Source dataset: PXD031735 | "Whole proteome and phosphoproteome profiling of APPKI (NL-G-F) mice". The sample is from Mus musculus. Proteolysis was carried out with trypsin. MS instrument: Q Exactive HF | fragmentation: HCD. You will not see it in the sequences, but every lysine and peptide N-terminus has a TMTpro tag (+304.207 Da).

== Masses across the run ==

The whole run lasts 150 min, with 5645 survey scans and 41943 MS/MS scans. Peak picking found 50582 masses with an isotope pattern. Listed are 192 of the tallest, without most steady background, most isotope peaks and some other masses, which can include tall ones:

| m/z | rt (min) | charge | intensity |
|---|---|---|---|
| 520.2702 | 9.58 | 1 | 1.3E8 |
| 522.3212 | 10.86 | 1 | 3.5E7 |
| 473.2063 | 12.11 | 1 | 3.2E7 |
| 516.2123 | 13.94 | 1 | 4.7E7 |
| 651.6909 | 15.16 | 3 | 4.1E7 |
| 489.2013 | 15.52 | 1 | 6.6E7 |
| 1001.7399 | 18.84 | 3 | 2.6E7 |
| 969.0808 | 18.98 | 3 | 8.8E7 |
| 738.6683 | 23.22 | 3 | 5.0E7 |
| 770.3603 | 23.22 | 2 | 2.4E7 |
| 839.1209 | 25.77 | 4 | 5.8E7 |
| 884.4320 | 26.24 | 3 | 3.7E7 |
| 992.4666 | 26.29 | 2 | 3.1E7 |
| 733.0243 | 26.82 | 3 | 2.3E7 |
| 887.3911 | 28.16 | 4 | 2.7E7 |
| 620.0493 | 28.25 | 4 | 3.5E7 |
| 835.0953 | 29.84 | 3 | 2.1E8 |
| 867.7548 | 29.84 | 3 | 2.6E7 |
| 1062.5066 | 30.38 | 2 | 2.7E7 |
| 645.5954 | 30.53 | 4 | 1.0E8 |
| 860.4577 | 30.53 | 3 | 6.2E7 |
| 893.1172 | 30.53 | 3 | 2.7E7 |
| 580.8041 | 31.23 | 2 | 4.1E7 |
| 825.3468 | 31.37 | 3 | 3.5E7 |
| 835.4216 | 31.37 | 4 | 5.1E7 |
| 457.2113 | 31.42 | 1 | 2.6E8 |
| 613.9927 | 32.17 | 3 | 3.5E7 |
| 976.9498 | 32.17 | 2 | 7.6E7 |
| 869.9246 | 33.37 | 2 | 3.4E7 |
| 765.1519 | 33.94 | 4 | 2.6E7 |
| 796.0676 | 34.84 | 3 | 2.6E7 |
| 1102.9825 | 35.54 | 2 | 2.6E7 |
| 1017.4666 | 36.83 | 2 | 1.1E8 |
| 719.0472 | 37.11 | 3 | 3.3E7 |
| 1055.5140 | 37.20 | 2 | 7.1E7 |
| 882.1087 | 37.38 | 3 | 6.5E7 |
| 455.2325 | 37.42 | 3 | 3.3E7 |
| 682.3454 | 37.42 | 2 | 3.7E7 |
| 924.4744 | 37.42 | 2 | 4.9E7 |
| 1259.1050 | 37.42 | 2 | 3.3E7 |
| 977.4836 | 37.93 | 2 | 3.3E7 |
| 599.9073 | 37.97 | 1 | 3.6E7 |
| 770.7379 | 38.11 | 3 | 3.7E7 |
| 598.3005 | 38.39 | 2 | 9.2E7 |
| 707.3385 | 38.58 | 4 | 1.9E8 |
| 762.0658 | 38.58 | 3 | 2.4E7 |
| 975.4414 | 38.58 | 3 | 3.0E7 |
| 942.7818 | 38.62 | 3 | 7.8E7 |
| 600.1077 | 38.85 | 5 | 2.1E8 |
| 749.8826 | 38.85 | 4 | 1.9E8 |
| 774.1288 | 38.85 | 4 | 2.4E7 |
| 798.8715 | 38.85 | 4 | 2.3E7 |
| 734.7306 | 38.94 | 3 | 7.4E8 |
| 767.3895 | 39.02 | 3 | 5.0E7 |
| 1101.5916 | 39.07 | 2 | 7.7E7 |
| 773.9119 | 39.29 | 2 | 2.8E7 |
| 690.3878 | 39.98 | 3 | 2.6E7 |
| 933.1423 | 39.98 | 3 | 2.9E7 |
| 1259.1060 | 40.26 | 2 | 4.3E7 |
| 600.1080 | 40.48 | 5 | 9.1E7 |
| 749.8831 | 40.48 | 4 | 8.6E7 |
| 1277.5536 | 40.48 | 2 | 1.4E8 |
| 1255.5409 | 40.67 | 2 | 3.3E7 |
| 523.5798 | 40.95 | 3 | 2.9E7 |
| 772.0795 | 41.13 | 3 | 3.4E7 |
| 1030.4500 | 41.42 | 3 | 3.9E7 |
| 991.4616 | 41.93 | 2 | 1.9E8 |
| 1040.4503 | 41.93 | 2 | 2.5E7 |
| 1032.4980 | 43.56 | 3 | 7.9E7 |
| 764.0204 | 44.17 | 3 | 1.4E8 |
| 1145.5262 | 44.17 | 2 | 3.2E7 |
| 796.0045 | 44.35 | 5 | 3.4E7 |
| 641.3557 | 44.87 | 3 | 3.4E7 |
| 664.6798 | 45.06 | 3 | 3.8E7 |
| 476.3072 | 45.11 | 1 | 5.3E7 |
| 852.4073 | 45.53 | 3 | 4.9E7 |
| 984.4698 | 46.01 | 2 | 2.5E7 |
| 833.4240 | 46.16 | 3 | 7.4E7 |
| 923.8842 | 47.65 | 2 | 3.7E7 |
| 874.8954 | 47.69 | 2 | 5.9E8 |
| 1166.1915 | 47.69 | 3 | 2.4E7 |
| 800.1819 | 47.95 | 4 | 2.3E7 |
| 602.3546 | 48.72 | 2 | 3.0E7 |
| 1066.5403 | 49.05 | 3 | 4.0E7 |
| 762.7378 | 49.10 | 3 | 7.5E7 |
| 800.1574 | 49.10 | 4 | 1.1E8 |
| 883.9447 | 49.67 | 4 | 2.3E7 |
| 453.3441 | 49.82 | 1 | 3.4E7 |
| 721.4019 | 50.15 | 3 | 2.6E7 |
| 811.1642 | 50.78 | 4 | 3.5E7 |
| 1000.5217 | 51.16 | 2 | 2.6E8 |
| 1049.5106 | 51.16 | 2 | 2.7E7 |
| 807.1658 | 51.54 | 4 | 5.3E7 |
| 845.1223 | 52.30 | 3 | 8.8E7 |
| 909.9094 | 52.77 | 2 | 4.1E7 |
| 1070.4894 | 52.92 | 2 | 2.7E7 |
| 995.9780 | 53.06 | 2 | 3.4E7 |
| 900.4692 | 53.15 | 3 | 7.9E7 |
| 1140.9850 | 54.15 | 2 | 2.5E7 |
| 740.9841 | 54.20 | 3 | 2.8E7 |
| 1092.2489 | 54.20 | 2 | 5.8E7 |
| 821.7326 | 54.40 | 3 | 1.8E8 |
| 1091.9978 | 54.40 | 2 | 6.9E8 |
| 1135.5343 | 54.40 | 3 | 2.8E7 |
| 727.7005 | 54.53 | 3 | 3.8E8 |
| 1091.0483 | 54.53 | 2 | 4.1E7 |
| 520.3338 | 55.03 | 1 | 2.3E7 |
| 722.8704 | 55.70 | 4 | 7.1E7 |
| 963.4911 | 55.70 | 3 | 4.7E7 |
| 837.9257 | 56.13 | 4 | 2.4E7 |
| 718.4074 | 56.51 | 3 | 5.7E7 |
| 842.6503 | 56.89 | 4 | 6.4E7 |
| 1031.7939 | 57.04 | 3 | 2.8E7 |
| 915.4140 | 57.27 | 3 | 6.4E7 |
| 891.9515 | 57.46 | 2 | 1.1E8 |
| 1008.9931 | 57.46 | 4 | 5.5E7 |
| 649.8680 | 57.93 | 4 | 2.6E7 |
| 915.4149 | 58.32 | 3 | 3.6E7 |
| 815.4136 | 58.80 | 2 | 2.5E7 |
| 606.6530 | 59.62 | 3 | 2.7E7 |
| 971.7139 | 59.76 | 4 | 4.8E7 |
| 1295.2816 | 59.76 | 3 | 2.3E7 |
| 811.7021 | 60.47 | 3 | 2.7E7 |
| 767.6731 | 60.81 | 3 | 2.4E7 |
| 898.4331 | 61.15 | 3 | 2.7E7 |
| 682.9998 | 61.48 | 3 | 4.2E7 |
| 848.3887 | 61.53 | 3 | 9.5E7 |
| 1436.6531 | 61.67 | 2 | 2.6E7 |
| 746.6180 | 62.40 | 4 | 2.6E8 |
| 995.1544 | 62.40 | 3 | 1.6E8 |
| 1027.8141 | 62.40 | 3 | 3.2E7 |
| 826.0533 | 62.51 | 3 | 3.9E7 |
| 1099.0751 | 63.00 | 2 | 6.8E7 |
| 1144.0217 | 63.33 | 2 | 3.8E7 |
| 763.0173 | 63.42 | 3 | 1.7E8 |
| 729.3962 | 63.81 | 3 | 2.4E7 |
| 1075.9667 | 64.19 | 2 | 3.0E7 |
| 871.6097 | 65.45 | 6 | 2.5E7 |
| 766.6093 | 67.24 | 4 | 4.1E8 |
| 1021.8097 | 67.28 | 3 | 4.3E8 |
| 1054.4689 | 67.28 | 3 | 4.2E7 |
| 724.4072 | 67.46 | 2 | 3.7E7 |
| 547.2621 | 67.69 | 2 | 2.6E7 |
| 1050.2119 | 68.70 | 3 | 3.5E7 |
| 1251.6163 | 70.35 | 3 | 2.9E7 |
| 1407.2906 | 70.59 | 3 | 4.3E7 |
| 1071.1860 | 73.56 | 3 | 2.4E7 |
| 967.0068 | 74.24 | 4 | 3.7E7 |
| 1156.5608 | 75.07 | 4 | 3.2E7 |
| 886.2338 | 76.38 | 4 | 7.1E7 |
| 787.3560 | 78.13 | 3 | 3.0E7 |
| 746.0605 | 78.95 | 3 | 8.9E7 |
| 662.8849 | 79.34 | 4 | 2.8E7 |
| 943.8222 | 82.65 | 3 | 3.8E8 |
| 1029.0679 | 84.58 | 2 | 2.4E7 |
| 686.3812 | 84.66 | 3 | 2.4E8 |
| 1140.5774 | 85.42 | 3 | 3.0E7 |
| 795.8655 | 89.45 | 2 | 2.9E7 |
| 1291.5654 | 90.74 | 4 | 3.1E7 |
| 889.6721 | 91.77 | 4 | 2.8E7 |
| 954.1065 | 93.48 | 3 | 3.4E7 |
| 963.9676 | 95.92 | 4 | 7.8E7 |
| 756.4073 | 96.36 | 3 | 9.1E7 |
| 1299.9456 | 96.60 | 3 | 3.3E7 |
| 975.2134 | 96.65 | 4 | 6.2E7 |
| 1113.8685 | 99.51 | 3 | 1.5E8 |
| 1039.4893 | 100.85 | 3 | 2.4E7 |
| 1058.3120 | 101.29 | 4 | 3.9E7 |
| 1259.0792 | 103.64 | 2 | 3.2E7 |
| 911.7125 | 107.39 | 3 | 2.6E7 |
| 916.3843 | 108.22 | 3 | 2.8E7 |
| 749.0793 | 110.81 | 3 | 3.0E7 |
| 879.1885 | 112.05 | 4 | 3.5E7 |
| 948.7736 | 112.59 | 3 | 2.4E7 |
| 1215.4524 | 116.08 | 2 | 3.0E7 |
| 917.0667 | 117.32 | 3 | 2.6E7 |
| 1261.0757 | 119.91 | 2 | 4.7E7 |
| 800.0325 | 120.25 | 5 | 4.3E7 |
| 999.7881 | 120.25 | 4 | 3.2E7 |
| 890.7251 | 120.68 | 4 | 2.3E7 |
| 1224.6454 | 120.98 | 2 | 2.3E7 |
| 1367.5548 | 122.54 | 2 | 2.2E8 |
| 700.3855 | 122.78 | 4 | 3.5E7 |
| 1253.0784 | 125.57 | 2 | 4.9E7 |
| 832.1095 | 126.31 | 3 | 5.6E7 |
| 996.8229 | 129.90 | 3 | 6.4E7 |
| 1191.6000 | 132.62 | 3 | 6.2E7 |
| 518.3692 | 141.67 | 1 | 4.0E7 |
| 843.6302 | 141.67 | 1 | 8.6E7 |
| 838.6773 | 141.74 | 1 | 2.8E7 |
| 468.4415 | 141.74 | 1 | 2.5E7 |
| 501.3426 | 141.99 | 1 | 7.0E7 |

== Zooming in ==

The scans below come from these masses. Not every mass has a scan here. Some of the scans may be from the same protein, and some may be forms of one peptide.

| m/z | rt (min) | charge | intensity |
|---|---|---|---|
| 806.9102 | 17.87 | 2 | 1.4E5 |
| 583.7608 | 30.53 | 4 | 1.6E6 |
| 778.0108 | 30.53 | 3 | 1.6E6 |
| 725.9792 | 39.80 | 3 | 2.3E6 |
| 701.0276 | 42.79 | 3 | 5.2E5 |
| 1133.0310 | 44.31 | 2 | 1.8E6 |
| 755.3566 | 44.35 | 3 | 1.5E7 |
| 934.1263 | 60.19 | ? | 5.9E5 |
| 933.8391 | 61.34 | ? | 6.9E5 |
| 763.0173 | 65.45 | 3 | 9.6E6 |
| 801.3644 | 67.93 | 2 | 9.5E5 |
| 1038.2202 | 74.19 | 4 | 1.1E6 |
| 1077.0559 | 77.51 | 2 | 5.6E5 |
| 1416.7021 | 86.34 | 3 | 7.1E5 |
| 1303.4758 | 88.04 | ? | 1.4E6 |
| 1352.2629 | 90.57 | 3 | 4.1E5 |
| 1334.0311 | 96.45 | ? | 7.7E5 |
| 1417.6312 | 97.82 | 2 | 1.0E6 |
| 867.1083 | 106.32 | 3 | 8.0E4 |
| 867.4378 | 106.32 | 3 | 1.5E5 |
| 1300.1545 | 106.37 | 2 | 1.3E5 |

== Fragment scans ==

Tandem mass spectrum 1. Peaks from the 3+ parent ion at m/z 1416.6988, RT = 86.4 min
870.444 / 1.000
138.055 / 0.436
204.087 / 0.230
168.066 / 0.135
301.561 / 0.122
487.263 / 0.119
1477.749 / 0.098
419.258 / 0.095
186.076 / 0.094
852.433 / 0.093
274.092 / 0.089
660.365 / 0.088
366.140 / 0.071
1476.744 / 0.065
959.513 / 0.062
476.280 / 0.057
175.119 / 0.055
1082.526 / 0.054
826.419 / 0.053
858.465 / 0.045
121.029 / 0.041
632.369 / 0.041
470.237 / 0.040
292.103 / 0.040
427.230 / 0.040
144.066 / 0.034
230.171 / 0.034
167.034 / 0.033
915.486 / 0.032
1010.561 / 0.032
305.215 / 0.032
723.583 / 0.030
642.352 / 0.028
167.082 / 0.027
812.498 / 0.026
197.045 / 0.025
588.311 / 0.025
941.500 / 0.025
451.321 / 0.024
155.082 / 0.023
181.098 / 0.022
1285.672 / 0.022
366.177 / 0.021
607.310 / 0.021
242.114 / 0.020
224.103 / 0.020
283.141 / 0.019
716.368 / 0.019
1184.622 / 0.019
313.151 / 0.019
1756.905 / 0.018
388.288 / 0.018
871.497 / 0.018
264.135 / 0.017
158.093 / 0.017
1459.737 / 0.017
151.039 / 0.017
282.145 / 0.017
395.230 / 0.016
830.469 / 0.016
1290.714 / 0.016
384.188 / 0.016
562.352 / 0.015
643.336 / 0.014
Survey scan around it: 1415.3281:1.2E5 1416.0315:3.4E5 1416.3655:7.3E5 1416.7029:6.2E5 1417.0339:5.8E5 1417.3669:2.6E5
Best candidate: NGPSPTTPQTPGPQKES[+79.9663]PLS[+79.9663]PPTVPDPGGATPGSAR as its M+2 isotope
How sure: 70%
Not ruled out: NGPSPTTPQT[+79.9663]PGPQKESPLS[+79.9663]PPTVPDPGGATPGSAR as its M+2 isotope (10%); NGPSPTTPQT[+79.9663]PGPQKES[+79.9663]PLSPPTVPDPGGATPGSAR as its M+2 isotope (5%); another sequence or form (15%)
The peaks do not settle the modification site.
From: Centrosomal protein of 170 kDa protein B (Cep170b, Q80U49)
Peak identities under the best match: 155.082 internal-GP | 158.093 y1-NH3 | 175.119 y1 | 224.103 internal-GPS-H2O | 242.114 internal-GPS | 264.135 internal-PSP-H2O | 282.145 internal-PSP | 283.141 internal-GPQ | 305.215 tag ion | 313.151 internal-PGSA | 384.188 internal-QTPG | 395.230 internal-PPTV | 419.258 b1 | 470.237 y5-NH3 | 476.280 b2 | 487.263 y5 | 562.352 internal-KE | 588.311 y6 | 607.310 internal-PPTVPD | 632.369 a4 | 642.352 b4-H2O | 643.336 b4-NH3 | 660.365 b4 | 716.368 y8 | 812.498 internal-PGPQK | 830.469 a6 | 852.433 y10-H2O | 858.465 b6 | 870.444 y10 | 941.500 b7-H2O | 959.513 b7 | 1082.526 y12 | 1184.622 b9 | 1285.672 b10 | 1476.744 y16 | 1477.749 y16 13C

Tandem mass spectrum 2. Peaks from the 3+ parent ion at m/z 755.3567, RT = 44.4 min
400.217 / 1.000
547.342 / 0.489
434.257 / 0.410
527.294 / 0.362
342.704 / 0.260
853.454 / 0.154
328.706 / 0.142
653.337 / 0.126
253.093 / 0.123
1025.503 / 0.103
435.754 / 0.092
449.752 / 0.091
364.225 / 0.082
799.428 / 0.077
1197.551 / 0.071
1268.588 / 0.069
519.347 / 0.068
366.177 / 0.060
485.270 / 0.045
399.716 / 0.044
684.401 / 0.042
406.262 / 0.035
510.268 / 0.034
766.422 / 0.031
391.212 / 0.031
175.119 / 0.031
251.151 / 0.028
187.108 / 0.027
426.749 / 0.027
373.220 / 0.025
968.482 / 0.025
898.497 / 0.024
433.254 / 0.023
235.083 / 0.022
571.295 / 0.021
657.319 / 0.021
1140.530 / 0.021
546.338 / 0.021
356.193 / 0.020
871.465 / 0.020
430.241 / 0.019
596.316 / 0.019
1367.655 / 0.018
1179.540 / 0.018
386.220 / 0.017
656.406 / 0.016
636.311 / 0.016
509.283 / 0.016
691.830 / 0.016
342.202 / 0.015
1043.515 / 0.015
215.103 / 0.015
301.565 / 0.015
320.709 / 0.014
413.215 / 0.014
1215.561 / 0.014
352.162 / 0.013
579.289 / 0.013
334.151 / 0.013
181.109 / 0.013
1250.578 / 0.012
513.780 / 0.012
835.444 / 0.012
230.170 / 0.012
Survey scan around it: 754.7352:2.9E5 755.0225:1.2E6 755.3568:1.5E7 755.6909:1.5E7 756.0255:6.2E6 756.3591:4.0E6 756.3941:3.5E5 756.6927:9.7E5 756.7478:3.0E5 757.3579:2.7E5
Best candidate: EIHDVAGDGDSLGS[+79.9663]PGPTR
How sure: 99%
Not ruled out: none found
From: Centrosomal protein of 170 kDa protein B (Cep170b, Q80U49)
Peak identities: 175.119 y1 | 187.108 internal-DV-CO | 215.103 internal-DV | 251.151 internal-IH | 253.093 internal-HD | 342.704 b3 2+ | 352.162 internal-HDV | 356.193 y3-NH3 | 366.177 internal-IHD | 373.220 y3 | 391.212 b4-H2O 2+ | 400.217 b4 2+ | 406.262 a1 | 413.215 y4-NH3 | 430.241 y4 | 434.257 b1 | 449.752 b5 2+ | 485.270 b6 2+ | 509.283 y5-H2O | 510.268 y5-NH3 | 513.780 b7 2+ | 519.347 a2 | 527.294 y5 | 547.342 b2 | 571.295 b8 2+ | 596.316 y6-H3PO4 | 653.337 y7-H3PO4 | 656.406 a3 | 657.319 b10 2+ | 684.401 b3 | 691.830 b11-H2O 2+ | 766.422 y8-H3PO4 | 799.428 b4 | 853.454 y9-H3PO4 | 898.497 b5 | 968.482 y10-H3PO4 | 1025.503 y11-H3PO4 | 1140.530 y12-H3PO4 | 1197.551 y13-H3PO4 | 1268.588 y14-H3PO4 | 1367.655 y15-H3PO4

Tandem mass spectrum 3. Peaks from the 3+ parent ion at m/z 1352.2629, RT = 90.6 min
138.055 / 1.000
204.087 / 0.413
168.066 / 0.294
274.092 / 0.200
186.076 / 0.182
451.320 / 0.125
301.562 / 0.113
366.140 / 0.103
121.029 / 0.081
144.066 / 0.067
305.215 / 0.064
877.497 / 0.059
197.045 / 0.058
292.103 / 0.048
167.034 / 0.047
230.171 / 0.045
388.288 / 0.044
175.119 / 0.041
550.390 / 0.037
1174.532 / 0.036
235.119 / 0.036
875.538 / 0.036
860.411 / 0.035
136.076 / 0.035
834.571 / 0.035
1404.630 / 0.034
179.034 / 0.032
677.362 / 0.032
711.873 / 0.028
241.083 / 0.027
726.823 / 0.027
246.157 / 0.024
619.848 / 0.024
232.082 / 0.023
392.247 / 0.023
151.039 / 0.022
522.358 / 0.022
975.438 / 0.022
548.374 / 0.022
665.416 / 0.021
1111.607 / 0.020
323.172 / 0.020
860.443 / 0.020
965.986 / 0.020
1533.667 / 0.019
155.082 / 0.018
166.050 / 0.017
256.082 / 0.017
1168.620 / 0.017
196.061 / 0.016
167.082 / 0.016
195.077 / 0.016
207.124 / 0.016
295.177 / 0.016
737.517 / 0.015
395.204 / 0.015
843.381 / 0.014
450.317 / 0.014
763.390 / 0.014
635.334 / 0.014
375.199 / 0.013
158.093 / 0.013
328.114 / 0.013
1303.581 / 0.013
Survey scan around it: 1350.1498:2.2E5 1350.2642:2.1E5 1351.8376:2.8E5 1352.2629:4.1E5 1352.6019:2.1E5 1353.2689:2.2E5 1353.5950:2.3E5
Best candidate: KQEEDDS[+79.9663]LSDAGTYT[+79.9663]IETEAQDQEVEEAR
How sure: 25%
Not ruled out: KQEEDDS[+79.9663]LSDAGT[+79.9663]YTIETEAQDQEVEEAR (20%); KQEEDDS[+79.9663]LSDAGTY[+79.9663]TIETEAQDQEVEEAR (15%); KQEEDDS[+79.9663]LS[+79.9663]DAGTYTIETEAQDQEVEEAR (15%); another sequence or form (25%)
The peaks do not settle the modification site.
From: Centrosomal protein of 170 kDa protein B (Cep170b, Q80U49), if the peptide is right
Peak identities under the best match: 136.076 immonium Y | 158.093 y1-NH3 | 175.119 y1 | 246.157 y2 | 305.215 tag ion | 375.199 y3 | 619.848 b5 2+ | 677.362 b6 2+ | 711.873 b7-H3PO4 2+ | 737.517 b1 | 843.381 y7-NH3 | 860.411 y7 | 975.438 y8 | 1174.532 y10 | 1303.581 y11 | 1404.630 y12 | 1533.667 y13

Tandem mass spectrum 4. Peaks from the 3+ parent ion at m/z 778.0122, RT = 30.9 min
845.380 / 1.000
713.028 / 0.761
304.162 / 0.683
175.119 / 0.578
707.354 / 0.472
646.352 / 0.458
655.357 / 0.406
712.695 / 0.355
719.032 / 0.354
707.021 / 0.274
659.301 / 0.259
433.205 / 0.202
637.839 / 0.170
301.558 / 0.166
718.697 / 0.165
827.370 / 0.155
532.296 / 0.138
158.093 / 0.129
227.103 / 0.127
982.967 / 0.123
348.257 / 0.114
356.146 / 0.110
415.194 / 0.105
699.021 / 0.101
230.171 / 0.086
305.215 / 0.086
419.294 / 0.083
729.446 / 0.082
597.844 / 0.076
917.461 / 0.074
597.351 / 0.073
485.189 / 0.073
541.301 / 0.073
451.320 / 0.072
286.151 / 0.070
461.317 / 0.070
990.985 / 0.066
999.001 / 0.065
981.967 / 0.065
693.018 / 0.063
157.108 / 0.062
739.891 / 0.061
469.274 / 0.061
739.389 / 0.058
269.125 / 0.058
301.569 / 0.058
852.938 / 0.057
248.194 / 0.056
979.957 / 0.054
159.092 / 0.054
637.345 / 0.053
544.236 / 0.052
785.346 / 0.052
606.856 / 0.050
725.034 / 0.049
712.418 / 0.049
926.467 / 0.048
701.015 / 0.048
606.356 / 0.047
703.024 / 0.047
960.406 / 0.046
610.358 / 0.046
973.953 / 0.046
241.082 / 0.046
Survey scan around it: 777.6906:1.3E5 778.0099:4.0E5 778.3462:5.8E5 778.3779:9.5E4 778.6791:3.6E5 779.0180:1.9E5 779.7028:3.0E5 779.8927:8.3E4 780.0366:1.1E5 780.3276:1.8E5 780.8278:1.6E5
Best candidate: RGHGS[+79.9663]RGS[+79.9663]LDWPEEER
How sure: 99%
Not ruled out: none found
From: Centrosomal protein of 170 kDa protein B (Cep170b, Q80U49)
Peak identities: 157.108 y1-H2O | 158.093 y1-NH3 | 159.092 immonium W | 175.119 y1 | 286.151 y2-H2O | 304.162 y2 | 305.215 tag ion | 356.146 internal-PEE | 415.194 y3-H2O | 433.205 y3 | 461.317 b1 | 469.274 b6-H3PO4 2+ | 485.189 internal-PEEE | 544.236 y4-H2O | 659.301 y5 | 712.418 b4 | 827.370 y6-H2O | 845.380 y6 | 960.406 y7

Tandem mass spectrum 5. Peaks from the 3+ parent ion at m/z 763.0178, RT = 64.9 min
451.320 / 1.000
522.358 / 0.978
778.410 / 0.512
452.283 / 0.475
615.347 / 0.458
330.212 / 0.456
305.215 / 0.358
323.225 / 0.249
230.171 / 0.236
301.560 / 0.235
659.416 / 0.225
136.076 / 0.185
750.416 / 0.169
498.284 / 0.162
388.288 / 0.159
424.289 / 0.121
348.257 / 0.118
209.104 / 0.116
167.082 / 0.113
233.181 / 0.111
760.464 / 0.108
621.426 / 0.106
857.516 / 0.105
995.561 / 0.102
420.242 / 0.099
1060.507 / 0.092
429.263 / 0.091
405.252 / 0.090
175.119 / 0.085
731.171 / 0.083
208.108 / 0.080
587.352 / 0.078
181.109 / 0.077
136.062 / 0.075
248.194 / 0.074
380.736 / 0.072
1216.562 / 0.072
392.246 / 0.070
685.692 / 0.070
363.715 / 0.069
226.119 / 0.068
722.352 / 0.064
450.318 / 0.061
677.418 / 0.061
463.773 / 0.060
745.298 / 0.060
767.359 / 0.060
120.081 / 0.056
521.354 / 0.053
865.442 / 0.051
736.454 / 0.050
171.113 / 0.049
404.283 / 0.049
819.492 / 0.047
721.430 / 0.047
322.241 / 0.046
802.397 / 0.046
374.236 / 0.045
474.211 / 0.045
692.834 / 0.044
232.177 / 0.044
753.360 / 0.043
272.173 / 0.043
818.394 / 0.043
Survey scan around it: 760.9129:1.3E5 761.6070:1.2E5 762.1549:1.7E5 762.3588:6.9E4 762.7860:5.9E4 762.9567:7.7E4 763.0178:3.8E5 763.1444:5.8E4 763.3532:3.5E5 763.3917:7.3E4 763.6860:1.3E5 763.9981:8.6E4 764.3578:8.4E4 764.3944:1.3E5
Best candidate: FYYSSGSS[+79.9663]S[+79.9663]PTHAK
How sure: 40%
Not ruled out: FYYSS[+79.9663]GSSS[+79.9663]PTHAK (30%); FYYSSGS[+79.9663]SS[+79.9663]PTHAK (20%)
The peaks do not settle the modification site.
From: Claudin-11 (Cldn11, Q60771)
Peak identities under the best match: 120.081 immonium F | 136.076 immonium Y | 181.109 internal-HA-CO | 209.104 internal-HA | 305.215 tag ion | 330.212 y3 2+ | 380.736 y4 2+ | 424.289 a1 | 429.263 y5 2+ | 451.320 y1 | 452.283 b1 | 463.773 y6-H3PO4 2+ | 522.358 y2 | 587.352 a2 | 615.347 b2 | 659.416 y3 | 750.416 a3 | 760.464 y4 | 778.410 b3 | 857.516 y5 | 865.442 b4

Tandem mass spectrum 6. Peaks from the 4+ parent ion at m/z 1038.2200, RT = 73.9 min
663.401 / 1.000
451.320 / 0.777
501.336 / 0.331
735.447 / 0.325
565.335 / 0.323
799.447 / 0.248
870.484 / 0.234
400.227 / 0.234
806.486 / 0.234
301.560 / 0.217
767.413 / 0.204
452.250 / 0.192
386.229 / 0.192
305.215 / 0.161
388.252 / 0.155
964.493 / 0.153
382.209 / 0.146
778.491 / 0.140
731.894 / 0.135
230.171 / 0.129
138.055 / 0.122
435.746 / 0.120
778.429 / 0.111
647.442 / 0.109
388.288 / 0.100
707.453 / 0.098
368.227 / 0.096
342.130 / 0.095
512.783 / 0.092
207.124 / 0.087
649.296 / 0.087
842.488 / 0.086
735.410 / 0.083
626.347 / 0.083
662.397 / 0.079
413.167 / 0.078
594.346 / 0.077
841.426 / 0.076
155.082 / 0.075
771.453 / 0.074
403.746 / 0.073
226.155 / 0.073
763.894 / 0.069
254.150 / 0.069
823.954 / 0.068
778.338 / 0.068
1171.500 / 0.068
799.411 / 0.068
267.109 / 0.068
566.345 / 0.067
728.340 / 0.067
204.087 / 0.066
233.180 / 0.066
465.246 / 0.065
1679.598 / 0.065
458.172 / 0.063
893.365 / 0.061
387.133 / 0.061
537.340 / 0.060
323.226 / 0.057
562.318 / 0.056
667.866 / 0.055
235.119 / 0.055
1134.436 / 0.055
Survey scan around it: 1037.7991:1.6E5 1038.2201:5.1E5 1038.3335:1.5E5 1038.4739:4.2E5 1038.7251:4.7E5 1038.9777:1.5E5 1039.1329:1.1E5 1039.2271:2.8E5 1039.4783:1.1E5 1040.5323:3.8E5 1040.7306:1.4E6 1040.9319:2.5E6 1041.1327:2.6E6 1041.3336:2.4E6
Best candidate: M[+15.9949]LPHAPGVQM[+15.9949]QAIPEDAVHEDS[+79.9663]GDEDGEDPDK
How sure: 99%
Not ruled out: none found
From: Histone deacetylase 2 (Hdac2, P70288)
Peak identities: 155.082 internal-PG | 207.124 internal-PH-CO | 235.119 internal-PH | 254.150 internal-PGV | 267.109 internal-HE | 305.215 tag ion | 342.130 internal-PED | 382.209 internal-PGVQ | 400.227 b4 2+ | 413.167 internal-PEDA | 435.746 b5 2+ | 451.320 y1 | 452.250 b1 | 501.336 b2-CH4SO | 512.783 b7 2+ | 537.340 a2 | 562.318 b8 2+ | 565.335 b2 | 566.345 y2 | 626.347 b9 2+ | 649.296 internal-PEDAVH | 663.401 y3 | 735.447 b4-CH4SO | 763.894 b11 2+ | 771.453 a4 | 778.429 y4 | 799.411 b12 2+ | 799.447 b4 | 806.486 b5-CH4SO | 842.488 a5 | 870.484 b5 | 964.493 y6 | 1171.500 y19-H3PO4 2+

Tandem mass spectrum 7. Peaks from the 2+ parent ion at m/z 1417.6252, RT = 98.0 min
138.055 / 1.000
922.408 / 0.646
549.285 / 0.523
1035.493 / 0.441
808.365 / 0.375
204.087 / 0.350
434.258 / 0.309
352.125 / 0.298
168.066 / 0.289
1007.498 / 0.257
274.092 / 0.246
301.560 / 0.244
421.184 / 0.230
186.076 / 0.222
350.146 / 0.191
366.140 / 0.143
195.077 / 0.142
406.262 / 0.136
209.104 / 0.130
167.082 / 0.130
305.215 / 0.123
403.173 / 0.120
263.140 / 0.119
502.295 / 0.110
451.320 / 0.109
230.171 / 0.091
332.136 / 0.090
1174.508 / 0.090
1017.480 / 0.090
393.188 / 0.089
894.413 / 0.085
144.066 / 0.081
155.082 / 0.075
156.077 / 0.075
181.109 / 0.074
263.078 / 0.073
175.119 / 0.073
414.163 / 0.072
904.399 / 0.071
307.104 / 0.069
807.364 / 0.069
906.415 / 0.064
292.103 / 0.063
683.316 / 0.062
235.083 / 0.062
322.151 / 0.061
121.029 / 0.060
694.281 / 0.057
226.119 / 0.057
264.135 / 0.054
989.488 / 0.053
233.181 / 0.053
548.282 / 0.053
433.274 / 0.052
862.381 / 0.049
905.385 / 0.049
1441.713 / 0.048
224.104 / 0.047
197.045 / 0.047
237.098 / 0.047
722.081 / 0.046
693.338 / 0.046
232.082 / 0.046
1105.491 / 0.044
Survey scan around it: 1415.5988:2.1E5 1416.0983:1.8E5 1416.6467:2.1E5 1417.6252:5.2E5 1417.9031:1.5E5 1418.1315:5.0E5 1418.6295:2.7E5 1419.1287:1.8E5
Best candidate: EN[+0.9840]GSDNLPPSPGSGDQT[+79.9663]LPDHAPF
How sure: 65%
Not ruled out: another sequence or form (35%)
From: Tumor protein D54 (Tpd52l2, Q9CYZ2), if the peptide is right
Peak identities: 263.140 y2 | 305.215 tag ion | 350.146 internal-PDH | 406.262 a1 | 414.163 internal-PGSGD | 421.184 internal-PDHA | 434.258 b1 | 549.285 b2 | 683.316 y6 | 693.338 b4 | 808.365 b5 | 894.413 a6 | 904.399 b6-H2O | 905.385 b6-NH3 | 922.408 b6 | 1007.498 y9-H3PO4 | 1017.480 b7-H2O | 1035.493 b7

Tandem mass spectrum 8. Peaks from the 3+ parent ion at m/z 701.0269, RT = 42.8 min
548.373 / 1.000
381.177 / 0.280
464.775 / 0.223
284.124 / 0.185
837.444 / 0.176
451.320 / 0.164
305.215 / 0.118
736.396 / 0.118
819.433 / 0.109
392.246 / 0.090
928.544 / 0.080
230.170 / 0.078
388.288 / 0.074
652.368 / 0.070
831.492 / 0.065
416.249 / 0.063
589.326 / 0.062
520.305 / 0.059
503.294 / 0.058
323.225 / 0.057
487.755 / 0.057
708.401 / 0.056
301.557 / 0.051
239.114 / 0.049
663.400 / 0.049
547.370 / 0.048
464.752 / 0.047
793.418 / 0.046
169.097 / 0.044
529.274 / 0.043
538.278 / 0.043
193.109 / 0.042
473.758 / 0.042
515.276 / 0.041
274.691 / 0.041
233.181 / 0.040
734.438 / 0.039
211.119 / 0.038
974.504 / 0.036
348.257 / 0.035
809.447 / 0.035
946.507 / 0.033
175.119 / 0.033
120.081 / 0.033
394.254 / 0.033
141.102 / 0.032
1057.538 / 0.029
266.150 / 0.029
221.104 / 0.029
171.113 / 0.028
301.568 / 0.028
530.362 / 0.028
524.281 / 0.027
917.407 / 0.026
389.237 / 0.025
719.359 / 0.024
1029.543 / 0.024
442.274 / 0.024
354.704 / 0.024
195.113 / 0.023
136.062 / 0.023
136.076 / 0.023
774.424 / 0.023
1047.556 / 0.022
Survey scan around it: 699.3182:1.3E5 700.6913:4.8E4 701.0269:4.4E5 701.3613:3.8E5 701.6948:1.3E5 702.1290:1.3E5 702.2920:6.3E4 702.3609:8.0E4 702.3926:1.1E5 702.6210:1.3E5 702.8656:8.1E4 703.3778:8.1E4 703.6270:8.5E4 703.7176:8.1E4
Best candidate: SQS[+79.9663]FTHTPPADPK
How sure: 95%
Not ruled out: none found
From: Centrosomal protein of 170 kDa protein B (Cep170b, Q80U49)
Peak identities: 120.081 immonium F | 141.102 internal-PA-CO | 169.097 internal-PA | 195.113 internal-PP | 211.119 internal-TH-CO | 221.104 internal-TH-H2O | 239.114 internal-TH | 266.150 internal-PPA | 274.691 y2 2+ | 284.124 internal-PAD | 305.215 tag ion | 381.177 internal-PPAD | 392.246 b1 | 416.249 y5 2+ | 451.320 y1 | 464.775 y6 2+ | 487.755 b6-H3PO4 2+ | 520.305 b2 | 530.362 y2-H2O | 538.278 b7-H3PO4 2+ | 548.373 y2 | 589.326 b3-H3PO4 | 663.400 y3 | 734.438 y4 | 736.396 b4-H3PO4 | 831.492 y5 | 837.444 b5-H3PO4 | 917.407 b5-H2O | 928.544 y6 | 974.504 b6-H3PO4

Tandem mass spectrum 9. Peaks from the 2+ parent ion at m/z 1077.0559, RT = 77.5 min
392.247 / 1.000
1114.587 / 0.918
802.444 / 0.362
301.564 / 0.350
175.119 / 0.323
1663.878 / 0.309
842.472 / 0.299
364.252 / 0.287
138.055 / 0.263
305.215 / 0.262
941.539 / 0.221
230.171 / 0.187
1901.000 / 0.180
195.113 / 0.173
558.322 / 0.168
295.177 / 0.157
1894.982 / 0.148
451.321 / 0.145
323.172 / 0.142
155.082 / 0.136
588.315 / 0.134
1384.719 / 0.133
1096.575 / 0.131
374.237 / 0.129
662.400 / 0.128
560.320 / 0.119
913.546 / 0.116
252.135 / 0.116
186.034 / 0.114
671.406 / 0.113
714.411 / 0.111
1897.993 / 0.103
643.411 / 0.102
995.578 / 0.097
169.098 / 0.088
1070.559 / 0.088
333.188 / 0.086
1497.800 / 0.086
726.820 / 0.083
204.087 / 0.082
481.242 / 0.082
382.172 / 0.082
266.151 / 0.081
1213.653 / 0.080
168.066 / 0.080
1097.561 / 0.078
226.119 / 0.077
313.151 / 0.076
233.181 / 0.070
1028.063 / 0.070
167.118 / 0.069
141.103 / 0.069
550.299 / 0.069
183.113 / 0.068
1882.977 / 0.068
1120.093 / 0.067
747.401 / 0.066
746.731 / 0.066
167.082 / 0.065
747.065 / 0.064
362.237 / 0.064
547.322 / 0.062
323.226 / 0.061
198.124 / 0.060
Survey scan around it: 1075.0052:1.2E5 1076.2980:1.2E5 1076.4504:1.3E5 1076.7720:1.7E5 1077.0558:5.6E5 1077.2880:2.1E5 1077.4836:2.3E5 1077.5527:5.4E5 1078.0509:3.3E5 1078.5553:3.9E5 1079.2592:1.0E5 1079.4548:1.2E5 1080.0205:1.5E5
Best candidate: SPS[+79.9663]LGNVPNTPASTISAR
How sure: 90%
Not ruled out: S[+79.9663]PSLGNVPNTPASTISAR (10%)
The peaks do not settle the modification site.
From: Centrosomal protein of 170 kDa protein B (Cep170b, Q80U49)
Peak identities under the best match: 141.103 internal-PA-CO | 169.098 internal-PA | 175.119 y1 | 305.215 tag ion | 313.151 internal-PNT | 333.188 y3 | 364.252 a1 | 392.247 b1 | 481.242 internal-PNTPA | 547.322 y5 | 558.322 b3-H3PO4 | 671.406 b4-H3PO4 | 802.444 y8 | 842.472 b6-H3PO4 | 941.539 b7-H3PO4 | 1028.063 prec-H3PO4 2+ | 1096.575 y11-H2O | 1097.561 y11-NH3 | 1114.587 y11 | 1213.653 y12 | 1384.719 y14 | 1497.800 y15 | 1663.878 y17-H3PO4

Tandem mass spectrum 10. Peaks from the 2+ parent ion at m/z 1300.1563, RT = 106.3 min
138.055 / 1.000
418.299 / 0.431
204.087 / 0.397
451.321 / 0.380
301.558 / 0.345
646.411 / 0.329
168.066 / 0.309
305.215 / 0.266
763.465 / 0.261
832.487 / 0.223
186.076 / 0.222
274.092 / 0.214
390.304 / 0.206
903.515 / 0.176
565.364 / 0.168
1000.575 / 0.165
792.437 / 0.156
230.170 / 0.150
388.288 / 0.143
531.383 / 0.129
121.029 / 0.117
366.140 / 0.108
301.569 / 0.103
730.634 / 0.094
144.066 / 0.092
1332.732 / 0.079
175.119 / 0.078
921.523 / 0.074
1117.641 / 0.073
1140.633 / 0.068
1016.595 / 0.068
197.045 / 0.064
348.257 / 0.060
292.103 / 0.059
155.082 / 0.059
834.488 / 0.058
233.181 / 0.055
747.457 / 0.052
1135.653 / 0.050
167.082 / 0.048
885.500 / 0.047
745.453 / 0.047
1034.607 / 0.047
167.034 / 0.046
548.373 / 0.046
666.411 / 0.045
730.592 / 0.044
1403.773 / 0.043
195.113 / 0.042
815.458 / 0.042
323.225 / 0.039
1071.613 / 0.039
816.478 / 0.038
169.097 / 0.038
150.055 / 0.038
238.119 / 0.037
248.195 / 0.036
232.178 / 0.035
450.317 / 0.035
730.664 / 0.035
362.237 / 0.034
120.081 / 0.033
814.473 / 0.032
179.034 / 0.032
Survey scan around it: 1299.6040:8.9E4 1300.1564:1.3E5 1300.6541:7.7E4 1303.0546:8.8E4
Best candidate: ILDTSSLTQS[+79.9663]APAS[+79.9663]PTNK
How sure: 95%
Not ruled out: none found
From: Regulatory-associated protein of mTOR (Rptor, Q8K4Q0)
Peak identities: 305.215 tag ion | 390.304 a1 | 418.299 b1 | 451.321 y1 | 531.383 b2 | 565.364 y2 | 646.411 b3 | 666.411 y3 | 745.453 y4-H2O | 747.457 b4 | 763.465 y4 | 816.478 b5-H2O | 832.487 y5-H3PO4 | 834.488 b5 | 903.515 b6-H2O | 921.523 b6 | 1000.575 y7-H3PO4 | 1016.595 b7-H2O | 1034.607 b7 | 1071.613 y8-H3PO4 | 1117.641 b8-H2O | 1135.653 b8 | 1332.732 b10-H3PO4 | 1403.773 b11-H3PO4

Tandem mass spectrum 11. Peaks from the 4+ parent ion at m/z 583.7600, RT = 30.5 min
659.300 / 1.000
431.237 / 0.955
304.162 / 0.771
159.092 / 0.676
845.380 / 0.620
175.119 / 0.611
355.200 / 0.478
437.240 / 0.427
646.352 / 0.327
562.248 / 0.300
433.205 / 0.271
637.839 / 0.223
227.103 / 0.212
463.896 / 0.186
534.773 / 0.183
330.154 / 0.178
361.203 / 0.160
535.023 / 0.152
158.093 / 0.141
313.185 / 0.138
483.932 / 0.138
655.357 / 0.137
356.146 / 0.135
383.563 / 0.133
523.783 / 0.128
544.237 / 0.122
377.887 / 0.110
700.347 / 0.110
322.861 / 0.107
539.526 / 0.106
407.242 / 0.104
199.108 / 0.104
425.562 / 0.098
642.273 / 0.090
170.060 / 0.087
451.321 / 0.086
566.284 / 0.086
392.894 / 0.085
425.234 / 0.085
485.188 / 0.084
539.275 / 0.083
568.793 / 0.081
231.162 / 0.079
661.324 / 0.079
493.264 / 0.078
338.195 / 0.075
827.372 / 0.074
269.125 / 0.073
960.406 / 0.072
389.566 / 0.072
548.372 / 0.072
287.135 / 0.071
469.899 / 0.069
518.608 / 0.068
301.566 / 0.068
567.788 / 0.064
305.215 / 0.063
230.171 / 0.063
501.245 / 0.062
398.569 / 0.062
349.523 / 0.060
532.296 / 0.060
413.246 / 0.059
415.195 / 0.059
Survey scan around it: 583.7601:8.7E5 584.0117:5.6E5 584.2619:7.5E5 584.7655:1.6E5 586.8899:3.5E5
The same neutral mass as scan 4, at another charge and at about the same time. The peaks in common include scan 4's y1, y2, y3, y5, y6 and y7.
Best candidate: RGHGS[+79.9663]RGS[+79.9663]LDWPEEER
How sure: 99%
Not ruled out: none found
From: Centrosomal protein of 170 kDa protein B (Cep170b, Q80U49)
Peak identities: 158.093 y1-NH3 | 159.092 immonium W | 175.119 y1 | 199.108 internal-PE-CO | 227.103 internal-PE | 231.162 b1 2+ | 287.135 y2-NH3 | 304.162 y2 | 305.215 tag ion | 330.154 y5 2+ | 356.146 internal-PEE | 415.195 y3-H2O | 433.205 y3 | 485.188 internal-PEEE | 544.237 y4-H2O | 562.248 y4 | 642.273 y5-NH3 | 659.300 y5 | 827.372 y6-H2O | 845.380 y6 | 960.406 y7

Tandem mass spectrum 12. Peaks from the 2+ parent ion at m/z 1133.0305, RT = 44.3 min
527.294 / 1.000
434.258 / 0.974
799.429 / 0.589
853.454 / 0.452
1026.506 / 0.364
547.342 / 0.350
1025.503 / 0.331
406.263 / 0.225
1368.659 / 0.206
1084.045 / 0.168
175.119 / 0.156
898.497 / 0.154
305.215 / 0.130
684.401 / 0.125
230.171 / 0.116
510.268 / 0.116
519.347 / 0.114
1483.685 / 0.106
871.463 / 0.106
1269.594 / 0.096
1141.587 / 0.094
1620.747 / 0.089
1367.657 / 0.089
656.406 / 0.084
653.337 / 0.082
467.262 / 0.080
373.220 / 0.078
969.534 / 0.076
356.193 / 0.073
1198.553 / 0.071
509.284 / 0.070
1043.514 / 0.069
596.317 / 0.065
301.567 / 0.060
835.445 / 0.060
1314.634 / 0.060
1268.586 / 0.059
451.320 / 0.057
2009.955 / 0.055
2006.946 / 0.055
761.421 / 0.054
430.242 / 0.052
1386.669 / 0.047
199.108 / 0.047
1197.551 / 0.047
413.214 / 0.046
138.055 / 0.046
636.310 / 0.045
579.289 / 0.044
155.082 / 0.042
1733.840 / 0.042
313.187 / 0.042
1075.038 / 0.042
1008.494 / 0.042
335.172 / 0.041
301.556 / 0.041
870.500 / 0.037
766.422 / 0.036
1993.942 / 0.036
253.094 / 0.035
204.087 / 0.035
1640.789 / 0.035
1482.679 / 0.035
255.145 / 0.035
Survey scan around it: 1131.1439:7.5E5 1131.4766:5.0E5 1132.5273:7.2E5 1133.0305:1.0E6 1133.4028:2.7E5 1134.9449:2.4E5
Best candidate: EIHDVAGDGDSLGS[+79.9663]PGPTR as its M+1 isotope
How sure: 99%
Not ruled out: none found
From: Centrosomal protein of 170 kDa protein B (Cep170b, Q80U49)
Peak identities: 155.082 internal-PG | 175.119 y1 | 199.108 internal-PT | 253.094 internal-HD | 305.215 tag ion | 356.193 y3-NH3 | 373.220 y3 | 406.263 a1 | 413.214 y4-NH3 | 430.242 y4 | 434.258 b1 | 509.284 y5-H2O | 510.268 y5-NH3 | 519.347 a2 | 527.294 y5 | 547.342 b2 | 596.317 y6-H3PO4 | 653.337 y7-H3PO4 | 656.406 a3 | 684.401 b3 | 766.422 y8-H3PO4 | 799.429 b4 | 853.454 y9-H3PO4 | 870.500 a5 | 898.497 b5 | 969.534 b6 | 1025.503 y11-H3PO4 | 1026.506 y11-H3PO4 13C | 1141.587 b8 | 1197.551 y13-H3PO4 | 1198.553 y13-H3PO4 13C | 1268.586 y14-H3PO4 | 1269.594 y14-H3PO4 13C | 1367.657 y15-H3PO4 | 1368.659 y15-H3PO4 13C | 1482.679 y16-H3PO4 | 1483.685 y16-H3PO4 13C

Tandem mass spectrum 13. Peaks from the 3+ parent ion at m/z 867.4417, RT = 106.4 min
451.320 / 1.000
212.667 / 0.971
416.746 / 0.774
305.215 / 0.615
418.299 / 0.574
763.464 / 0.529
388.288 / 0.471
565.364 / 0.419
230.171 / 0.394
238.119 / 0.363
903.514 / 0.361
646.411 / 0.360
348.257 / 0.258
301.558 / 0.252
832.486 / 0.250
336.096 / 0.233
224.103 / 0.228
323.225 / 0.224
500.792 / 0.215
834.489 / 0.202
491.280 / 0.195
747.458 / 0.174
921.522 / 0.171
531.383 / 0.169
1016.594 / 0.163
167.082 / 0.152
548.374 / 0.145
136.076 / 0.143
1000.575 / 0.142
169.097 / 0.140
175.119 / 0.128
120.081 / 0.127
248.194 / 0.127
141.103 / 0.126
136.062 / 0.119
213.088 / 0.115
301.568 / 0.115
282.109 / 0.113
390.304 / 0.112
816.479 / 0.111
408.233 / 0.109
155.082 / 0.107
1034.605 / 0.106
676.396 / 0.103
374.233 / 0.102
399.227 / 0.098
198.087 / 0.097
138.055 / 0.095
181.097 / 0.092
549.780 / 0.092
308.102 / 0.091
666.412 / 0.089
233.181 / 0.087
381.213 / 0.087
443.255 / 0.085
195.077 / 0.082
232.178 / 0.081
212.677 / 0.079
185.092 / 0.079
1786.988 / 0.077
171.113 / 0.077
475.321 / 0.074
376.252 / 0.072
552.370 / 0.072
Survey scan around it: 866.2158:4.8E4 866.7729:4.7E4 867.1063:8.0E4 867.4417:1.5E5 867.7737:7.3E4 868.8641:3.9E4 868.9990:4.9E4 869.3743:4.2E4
Best candidate: ILDTSSLT[+79.9663]QSAPAS[+79.9663]PTNK as its M+1 isotope
How sure: 55%
Not ruled out: ILDTSSLTQS[+79.9663]APAS[+79.9663]PTNK as its M+1 isotope (45%)
The peaks do not settle the modification site.
From: Regulatory-associated protein of mTOR (Rptor, Q8K4Q0)
Peak identities under the best match: 141.103 internal-AP-CO | 169.097 internal-AP | 305.215 tag ion | 336.096 internal-PAS[+79.9663] | 390.304 a1 | 416.746 y5-H3PO4 2+ | 418.299 b1 | 451.320 y1 | 500.792 y7-H3PO4 2+ | 531.383 b2 | 549.780 y7 2+ | 565.364 y2 | 646.411 b3 | 666.412 y3 | 747.458 b4 | 763.464 y4 | 816.479 b5-H2O | 832.486 y5-H3PO4 | 834.489 b5 | 903.514 b6-H2O | 921.522 b6 | 1000.575 y7-H3PO4 | 1016.594 b7-H2O | 1034.605 b7

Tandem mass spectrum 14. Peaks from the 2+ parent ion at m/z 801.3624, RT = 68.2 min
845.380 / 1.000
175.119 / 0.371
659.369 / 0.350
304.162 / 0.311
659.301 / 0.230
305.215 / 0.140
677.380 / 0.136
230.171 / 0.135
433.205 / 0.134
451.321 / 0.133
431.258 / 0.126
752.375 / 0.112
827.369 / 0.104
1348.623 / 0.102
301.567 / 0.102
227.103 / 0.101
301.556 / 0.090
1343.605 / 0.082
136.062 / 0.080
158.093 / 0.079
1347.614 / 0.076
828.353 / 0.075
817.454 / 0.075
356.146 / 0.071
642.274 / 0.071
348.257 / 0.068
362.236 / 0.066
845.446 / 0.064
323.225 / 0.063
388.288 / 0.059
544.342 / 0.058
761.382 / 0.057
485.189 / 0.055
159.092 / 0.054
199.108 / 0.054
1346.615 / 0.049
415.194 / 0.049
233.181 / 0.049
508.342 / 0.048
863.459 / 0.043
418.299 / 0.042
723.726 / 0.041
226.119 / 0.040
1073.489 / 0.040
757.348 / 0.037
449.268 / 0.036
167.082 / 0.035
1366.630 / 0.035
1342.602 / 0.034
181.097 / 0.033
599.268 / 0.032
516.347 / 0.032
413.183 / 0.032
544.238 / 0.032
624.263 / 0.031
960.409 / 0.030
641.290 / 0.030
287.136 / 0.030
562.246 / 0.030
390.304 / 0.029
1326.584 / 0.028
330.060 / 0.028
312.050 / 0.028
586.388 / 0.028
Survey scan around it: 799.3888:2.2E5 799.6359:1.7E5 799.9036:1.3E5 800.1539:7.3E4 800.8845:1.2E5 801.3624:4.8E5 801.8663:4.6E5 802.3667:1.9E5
Against scan 11, the neutral mass is about 730.30 Da lighter. Recurring here: scan 11's y1, y2, y3, y4, y5, y6 and y7.
Best candidate: GS[+79.9663]LDWPEEER
How sure: 99%
Not ruled out: none found
From: Centrosomal protein of 170 kDa protein B (Cep170b, Q80U49)
Peak identities: 158.093 y1-NH3 | 159.092 immonium W | 175.119 y1 | 199.108 internal-PE-CO | 227.103 internal-PE | 287.136 y2-NH3 | 304.162 y2 | 305.215 tag ion | 356.146 internal-PEE | 362.236 b1 | 413.183 internal-WPE | 415.194 y3-H2O | 431.258 b2-H3PO4 | 433.205 y3 | 485.189 internal-PEEE | 544.238 y4-H2O | 544.342 b3-H3PO4 | 562.246 y4 | 641.290 y5-H2O | 642.274 y5-NH3 | 659.301 y5 | 659.369 b4-H3PO4 | 752.375 prec-H3PO4 2+ | 757.348 b4 | 827.369 y6-H2O | 828.353 y6-NH3 | 845.380 y6 | 845.446 b5-H3PO4 | 960.409 y7 | 1073.489 y8

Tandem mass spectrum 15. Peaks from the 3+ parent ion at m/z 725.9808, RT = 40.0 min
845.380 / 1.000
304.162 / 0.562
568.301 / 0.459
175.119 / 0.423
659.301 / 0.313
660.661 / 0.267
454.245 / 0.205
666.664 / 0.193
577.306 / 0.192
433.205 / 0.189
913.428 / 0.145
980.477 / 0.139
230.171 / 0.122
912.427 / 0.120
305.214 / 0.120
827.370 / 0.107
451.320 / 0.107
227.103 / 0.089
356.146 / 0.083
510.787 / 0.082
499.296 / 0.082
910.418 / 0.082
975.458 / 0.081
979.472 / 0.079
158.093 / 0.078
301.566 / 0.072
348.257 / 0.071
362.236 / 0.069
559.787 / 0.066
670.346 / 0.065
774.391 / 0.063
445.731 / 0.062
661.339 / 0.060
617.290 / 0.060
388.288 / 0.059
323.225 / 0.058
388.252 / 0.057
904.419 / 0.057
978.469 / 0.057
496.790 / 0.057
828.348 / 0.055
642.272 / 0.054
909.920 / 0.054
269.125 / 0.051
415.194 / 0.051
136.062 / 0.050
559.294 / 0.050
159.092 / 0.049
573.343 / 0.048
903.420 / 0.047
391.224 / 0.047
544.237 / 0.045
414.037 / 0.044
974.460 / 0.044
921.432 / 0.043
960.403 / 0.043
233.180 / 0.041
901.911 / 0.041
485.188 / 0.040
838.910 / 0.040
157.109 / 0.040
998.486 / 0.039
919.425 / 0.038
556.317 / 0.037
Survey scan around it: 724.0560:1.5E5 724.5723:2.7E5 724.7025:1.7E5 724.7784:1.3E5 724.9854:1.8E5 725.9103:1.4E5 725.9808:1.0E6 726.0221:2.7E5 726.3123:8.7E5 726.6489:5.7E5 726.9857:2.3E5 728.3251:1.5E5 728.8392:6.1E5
Against scan 11, the neutral mass is about 156.09 Da lighter. Recurring here: that scan's y1, y2, y3, y5, y6 and y7.
Best candidate: GHGS[+79.9663]RGS[+79.9663]LDWPEEER
How sure: 99%
Not ruled out: none found
From: Centrosomal protein of 170 kDa protein B (Cep170b, Q80U49)
Peak identities: 157.109 y1-H2O | 158.093 y1-NH3 | 159.092 immonium W | 175.119 y1 | 227.103 internal-PE | 304.162 y2 | 305.214 tag ion | 356.146 internal-PEE | 362.236 b1 | 391.224 b5-H3PO4 2+ | 415.194 y3-H2O | 433.205 y3 | 485.188 internal-PEEE | 499.296 b2 | 544.237 y4-H2O | 556.317 b3 | 617.290 b9-H3PO4 2+ | 642.272 y5-NH3 | 659.301 y5 | 827.370 y6-H2O | 828.348 y6-NH3 | 845.380 y6 | 960.403 y7

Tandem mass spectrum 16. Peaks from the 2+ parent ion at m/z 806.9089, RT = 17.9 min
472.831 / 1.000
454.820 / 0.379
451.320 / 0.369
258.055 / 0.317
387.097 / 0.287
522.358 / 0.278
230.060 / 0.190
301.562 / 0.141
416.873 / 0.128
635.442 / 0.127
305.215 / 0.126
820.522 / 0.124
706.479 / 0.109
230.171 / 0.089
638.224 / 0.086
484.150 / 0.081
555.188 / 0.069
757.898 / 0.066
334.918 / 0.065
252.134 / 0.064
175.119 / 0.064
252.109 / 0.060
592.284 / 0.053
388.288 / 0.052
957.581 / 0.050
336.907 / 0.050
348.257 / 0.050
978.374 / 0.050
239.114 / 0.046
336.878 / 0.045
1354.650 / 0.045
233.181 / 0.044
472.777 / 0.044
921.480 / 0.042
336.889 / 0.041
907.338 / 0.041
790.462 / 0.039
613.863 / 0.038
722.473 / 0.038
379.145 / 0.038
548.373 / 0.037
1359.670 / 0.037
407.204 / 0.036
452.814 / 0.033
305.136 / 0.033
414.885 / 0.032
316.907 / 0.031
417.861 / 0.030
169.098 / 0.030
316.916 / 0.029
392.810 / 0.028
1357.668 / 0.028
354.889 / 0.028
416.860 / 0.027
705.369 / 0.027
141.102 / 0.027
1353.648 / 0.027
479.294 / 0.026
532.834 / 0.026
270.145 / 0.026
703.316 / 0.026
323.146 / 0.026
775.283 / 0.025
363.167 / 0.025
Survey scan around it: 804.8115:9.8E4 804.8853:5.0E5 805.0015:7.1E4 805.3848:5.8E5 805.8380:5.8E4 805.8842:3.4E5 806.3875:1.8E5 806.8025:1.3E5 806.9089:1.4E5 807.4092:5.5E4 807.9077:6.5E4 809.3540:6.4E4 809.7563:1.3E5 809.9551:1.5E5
Best candidate: S[+79.9663]S[+79.9663]HTTIAK
How sure: 30%
Not ruled out: S[+79.9663]SHT[+79.9663]TIAK (20%); S[+79.9663]SHTT[+79.9663]IAK (10%); SS[+79.9663]HT[+79.9663]TIAK (10%); another sequence or form (30%)
The peaks do not settle the modification site.
From: Histone demethylase UTY (Uty, P79457), if the peptide is right
Peak identities under the best match: 305.215 tag ion | 451.320 y1 | 479.294 y6-NH3 2+ | 522.358 y2 | 635.442 y3 | 820.522 y5-NH3 | 957.581 y6-NH3 | 978.374 b5

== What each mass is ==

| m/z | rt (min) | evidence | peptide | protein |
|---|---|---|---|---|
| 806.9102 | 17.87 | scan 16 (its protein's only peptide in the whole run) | S[+79.9663]S[+79.9663]HTTIAK (only a guess) | Uty, if the peptide is right (rests on one peptide) |
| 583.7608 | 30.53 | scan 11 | RGHGS[+79.9663]RGS[+79.9663]LDWPEEER | Cep170b |
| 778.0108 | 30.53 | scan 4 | RGHGS[+79.9663]RGS[+79.9663]LDWPEEER | Cep170b |
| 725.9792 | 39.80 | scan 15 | GHGS[+79.9663]RGS[+79.9663]LDWPEEER | Cep170b |
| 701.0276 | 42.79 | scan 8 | SQS[+79.9663]FTHTPPADPK | Cep170b |
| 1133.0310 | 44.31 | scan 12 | EIHDVAGDGDSLGS[+79.9663]PGPTR as its M+1 isotope | Cep170b |
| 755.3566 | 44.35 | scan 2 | EIHDVAGDGDSLGS[+79.9663]PGPTR | Cep170b |
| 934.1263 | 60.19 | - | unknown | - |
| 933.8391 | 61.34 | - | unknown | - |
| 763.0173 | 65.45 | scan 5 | FYYSSGSS[+79.9663]S[+79.9663]PTHAK (site uncertain) | Cldn11 |
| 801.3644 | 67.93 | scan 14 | GS[+79.9663]LDWPEEER | Cep170b |
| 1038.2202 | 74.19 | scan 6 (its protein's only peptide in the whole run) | M[+15.9949]LPHAPGVQM[+15.9949]QAIPEDAVHEDS[+79.9663]GDEDGEDPDK | Hdac2 (rests on one peptide) |
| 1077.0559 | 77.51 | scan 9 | SPS[+79.9663]LGNVPNTPASTISAR (site uncertain) | Cep170b |
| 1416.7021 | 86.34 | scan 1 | NGPSPTTPQTPGPQKES[+79.9663]PLS[+79.9663]PPTVPDPGGATPGSAR as its M+2 isotope (site uncertain) | Cep170b |
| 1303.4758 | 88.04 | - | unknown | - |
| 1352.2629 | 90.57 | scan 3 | KQEEDDS[+79.9663]LSDAGTYT[+79.9663]IETEAQDQEVEEAR (only a guess) | Cep170b, if the peptide is right |
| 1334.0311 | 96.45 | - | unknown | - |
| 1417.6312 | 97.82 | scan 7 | EN[+0.9840]GSDNLPPSPGSGDQT[+79.9663]LPDHAPF (uncertain) | Tpd52l2, if the peptide is right |
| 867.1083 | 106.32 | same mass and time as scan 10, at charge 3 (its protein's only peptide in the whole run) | ILDTSSLTQS[+79.9663]APAS[+79.9663]PTNK | Rptor (rests on one peptide) |
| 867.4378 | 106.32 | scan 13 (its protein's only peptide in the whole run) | ILDTSSLT[+79.9663]QSAPAS[+79.9663]PTNK as its M+1 isotope (site uncertain) | Rptor (rests on one peptide) |
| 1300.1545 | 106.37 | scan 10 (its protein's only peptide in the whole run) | ILDTSSLTQS[+79.9663]APAS[+79.9663]PTNK | Rptor (rests on one peptide) |

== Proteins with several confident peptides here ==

- Scans 1, 2, 4, 8, 9, 11, 12, 14 and 15: 7 peptides of Centrosomal protein of 170 kDa protein B (Cep170b, Q80U49). These scans cover residues 419-431, 962-997, 1025-1040 and 1328-1364 of its 1574 residues. Scan 3 may belong here too.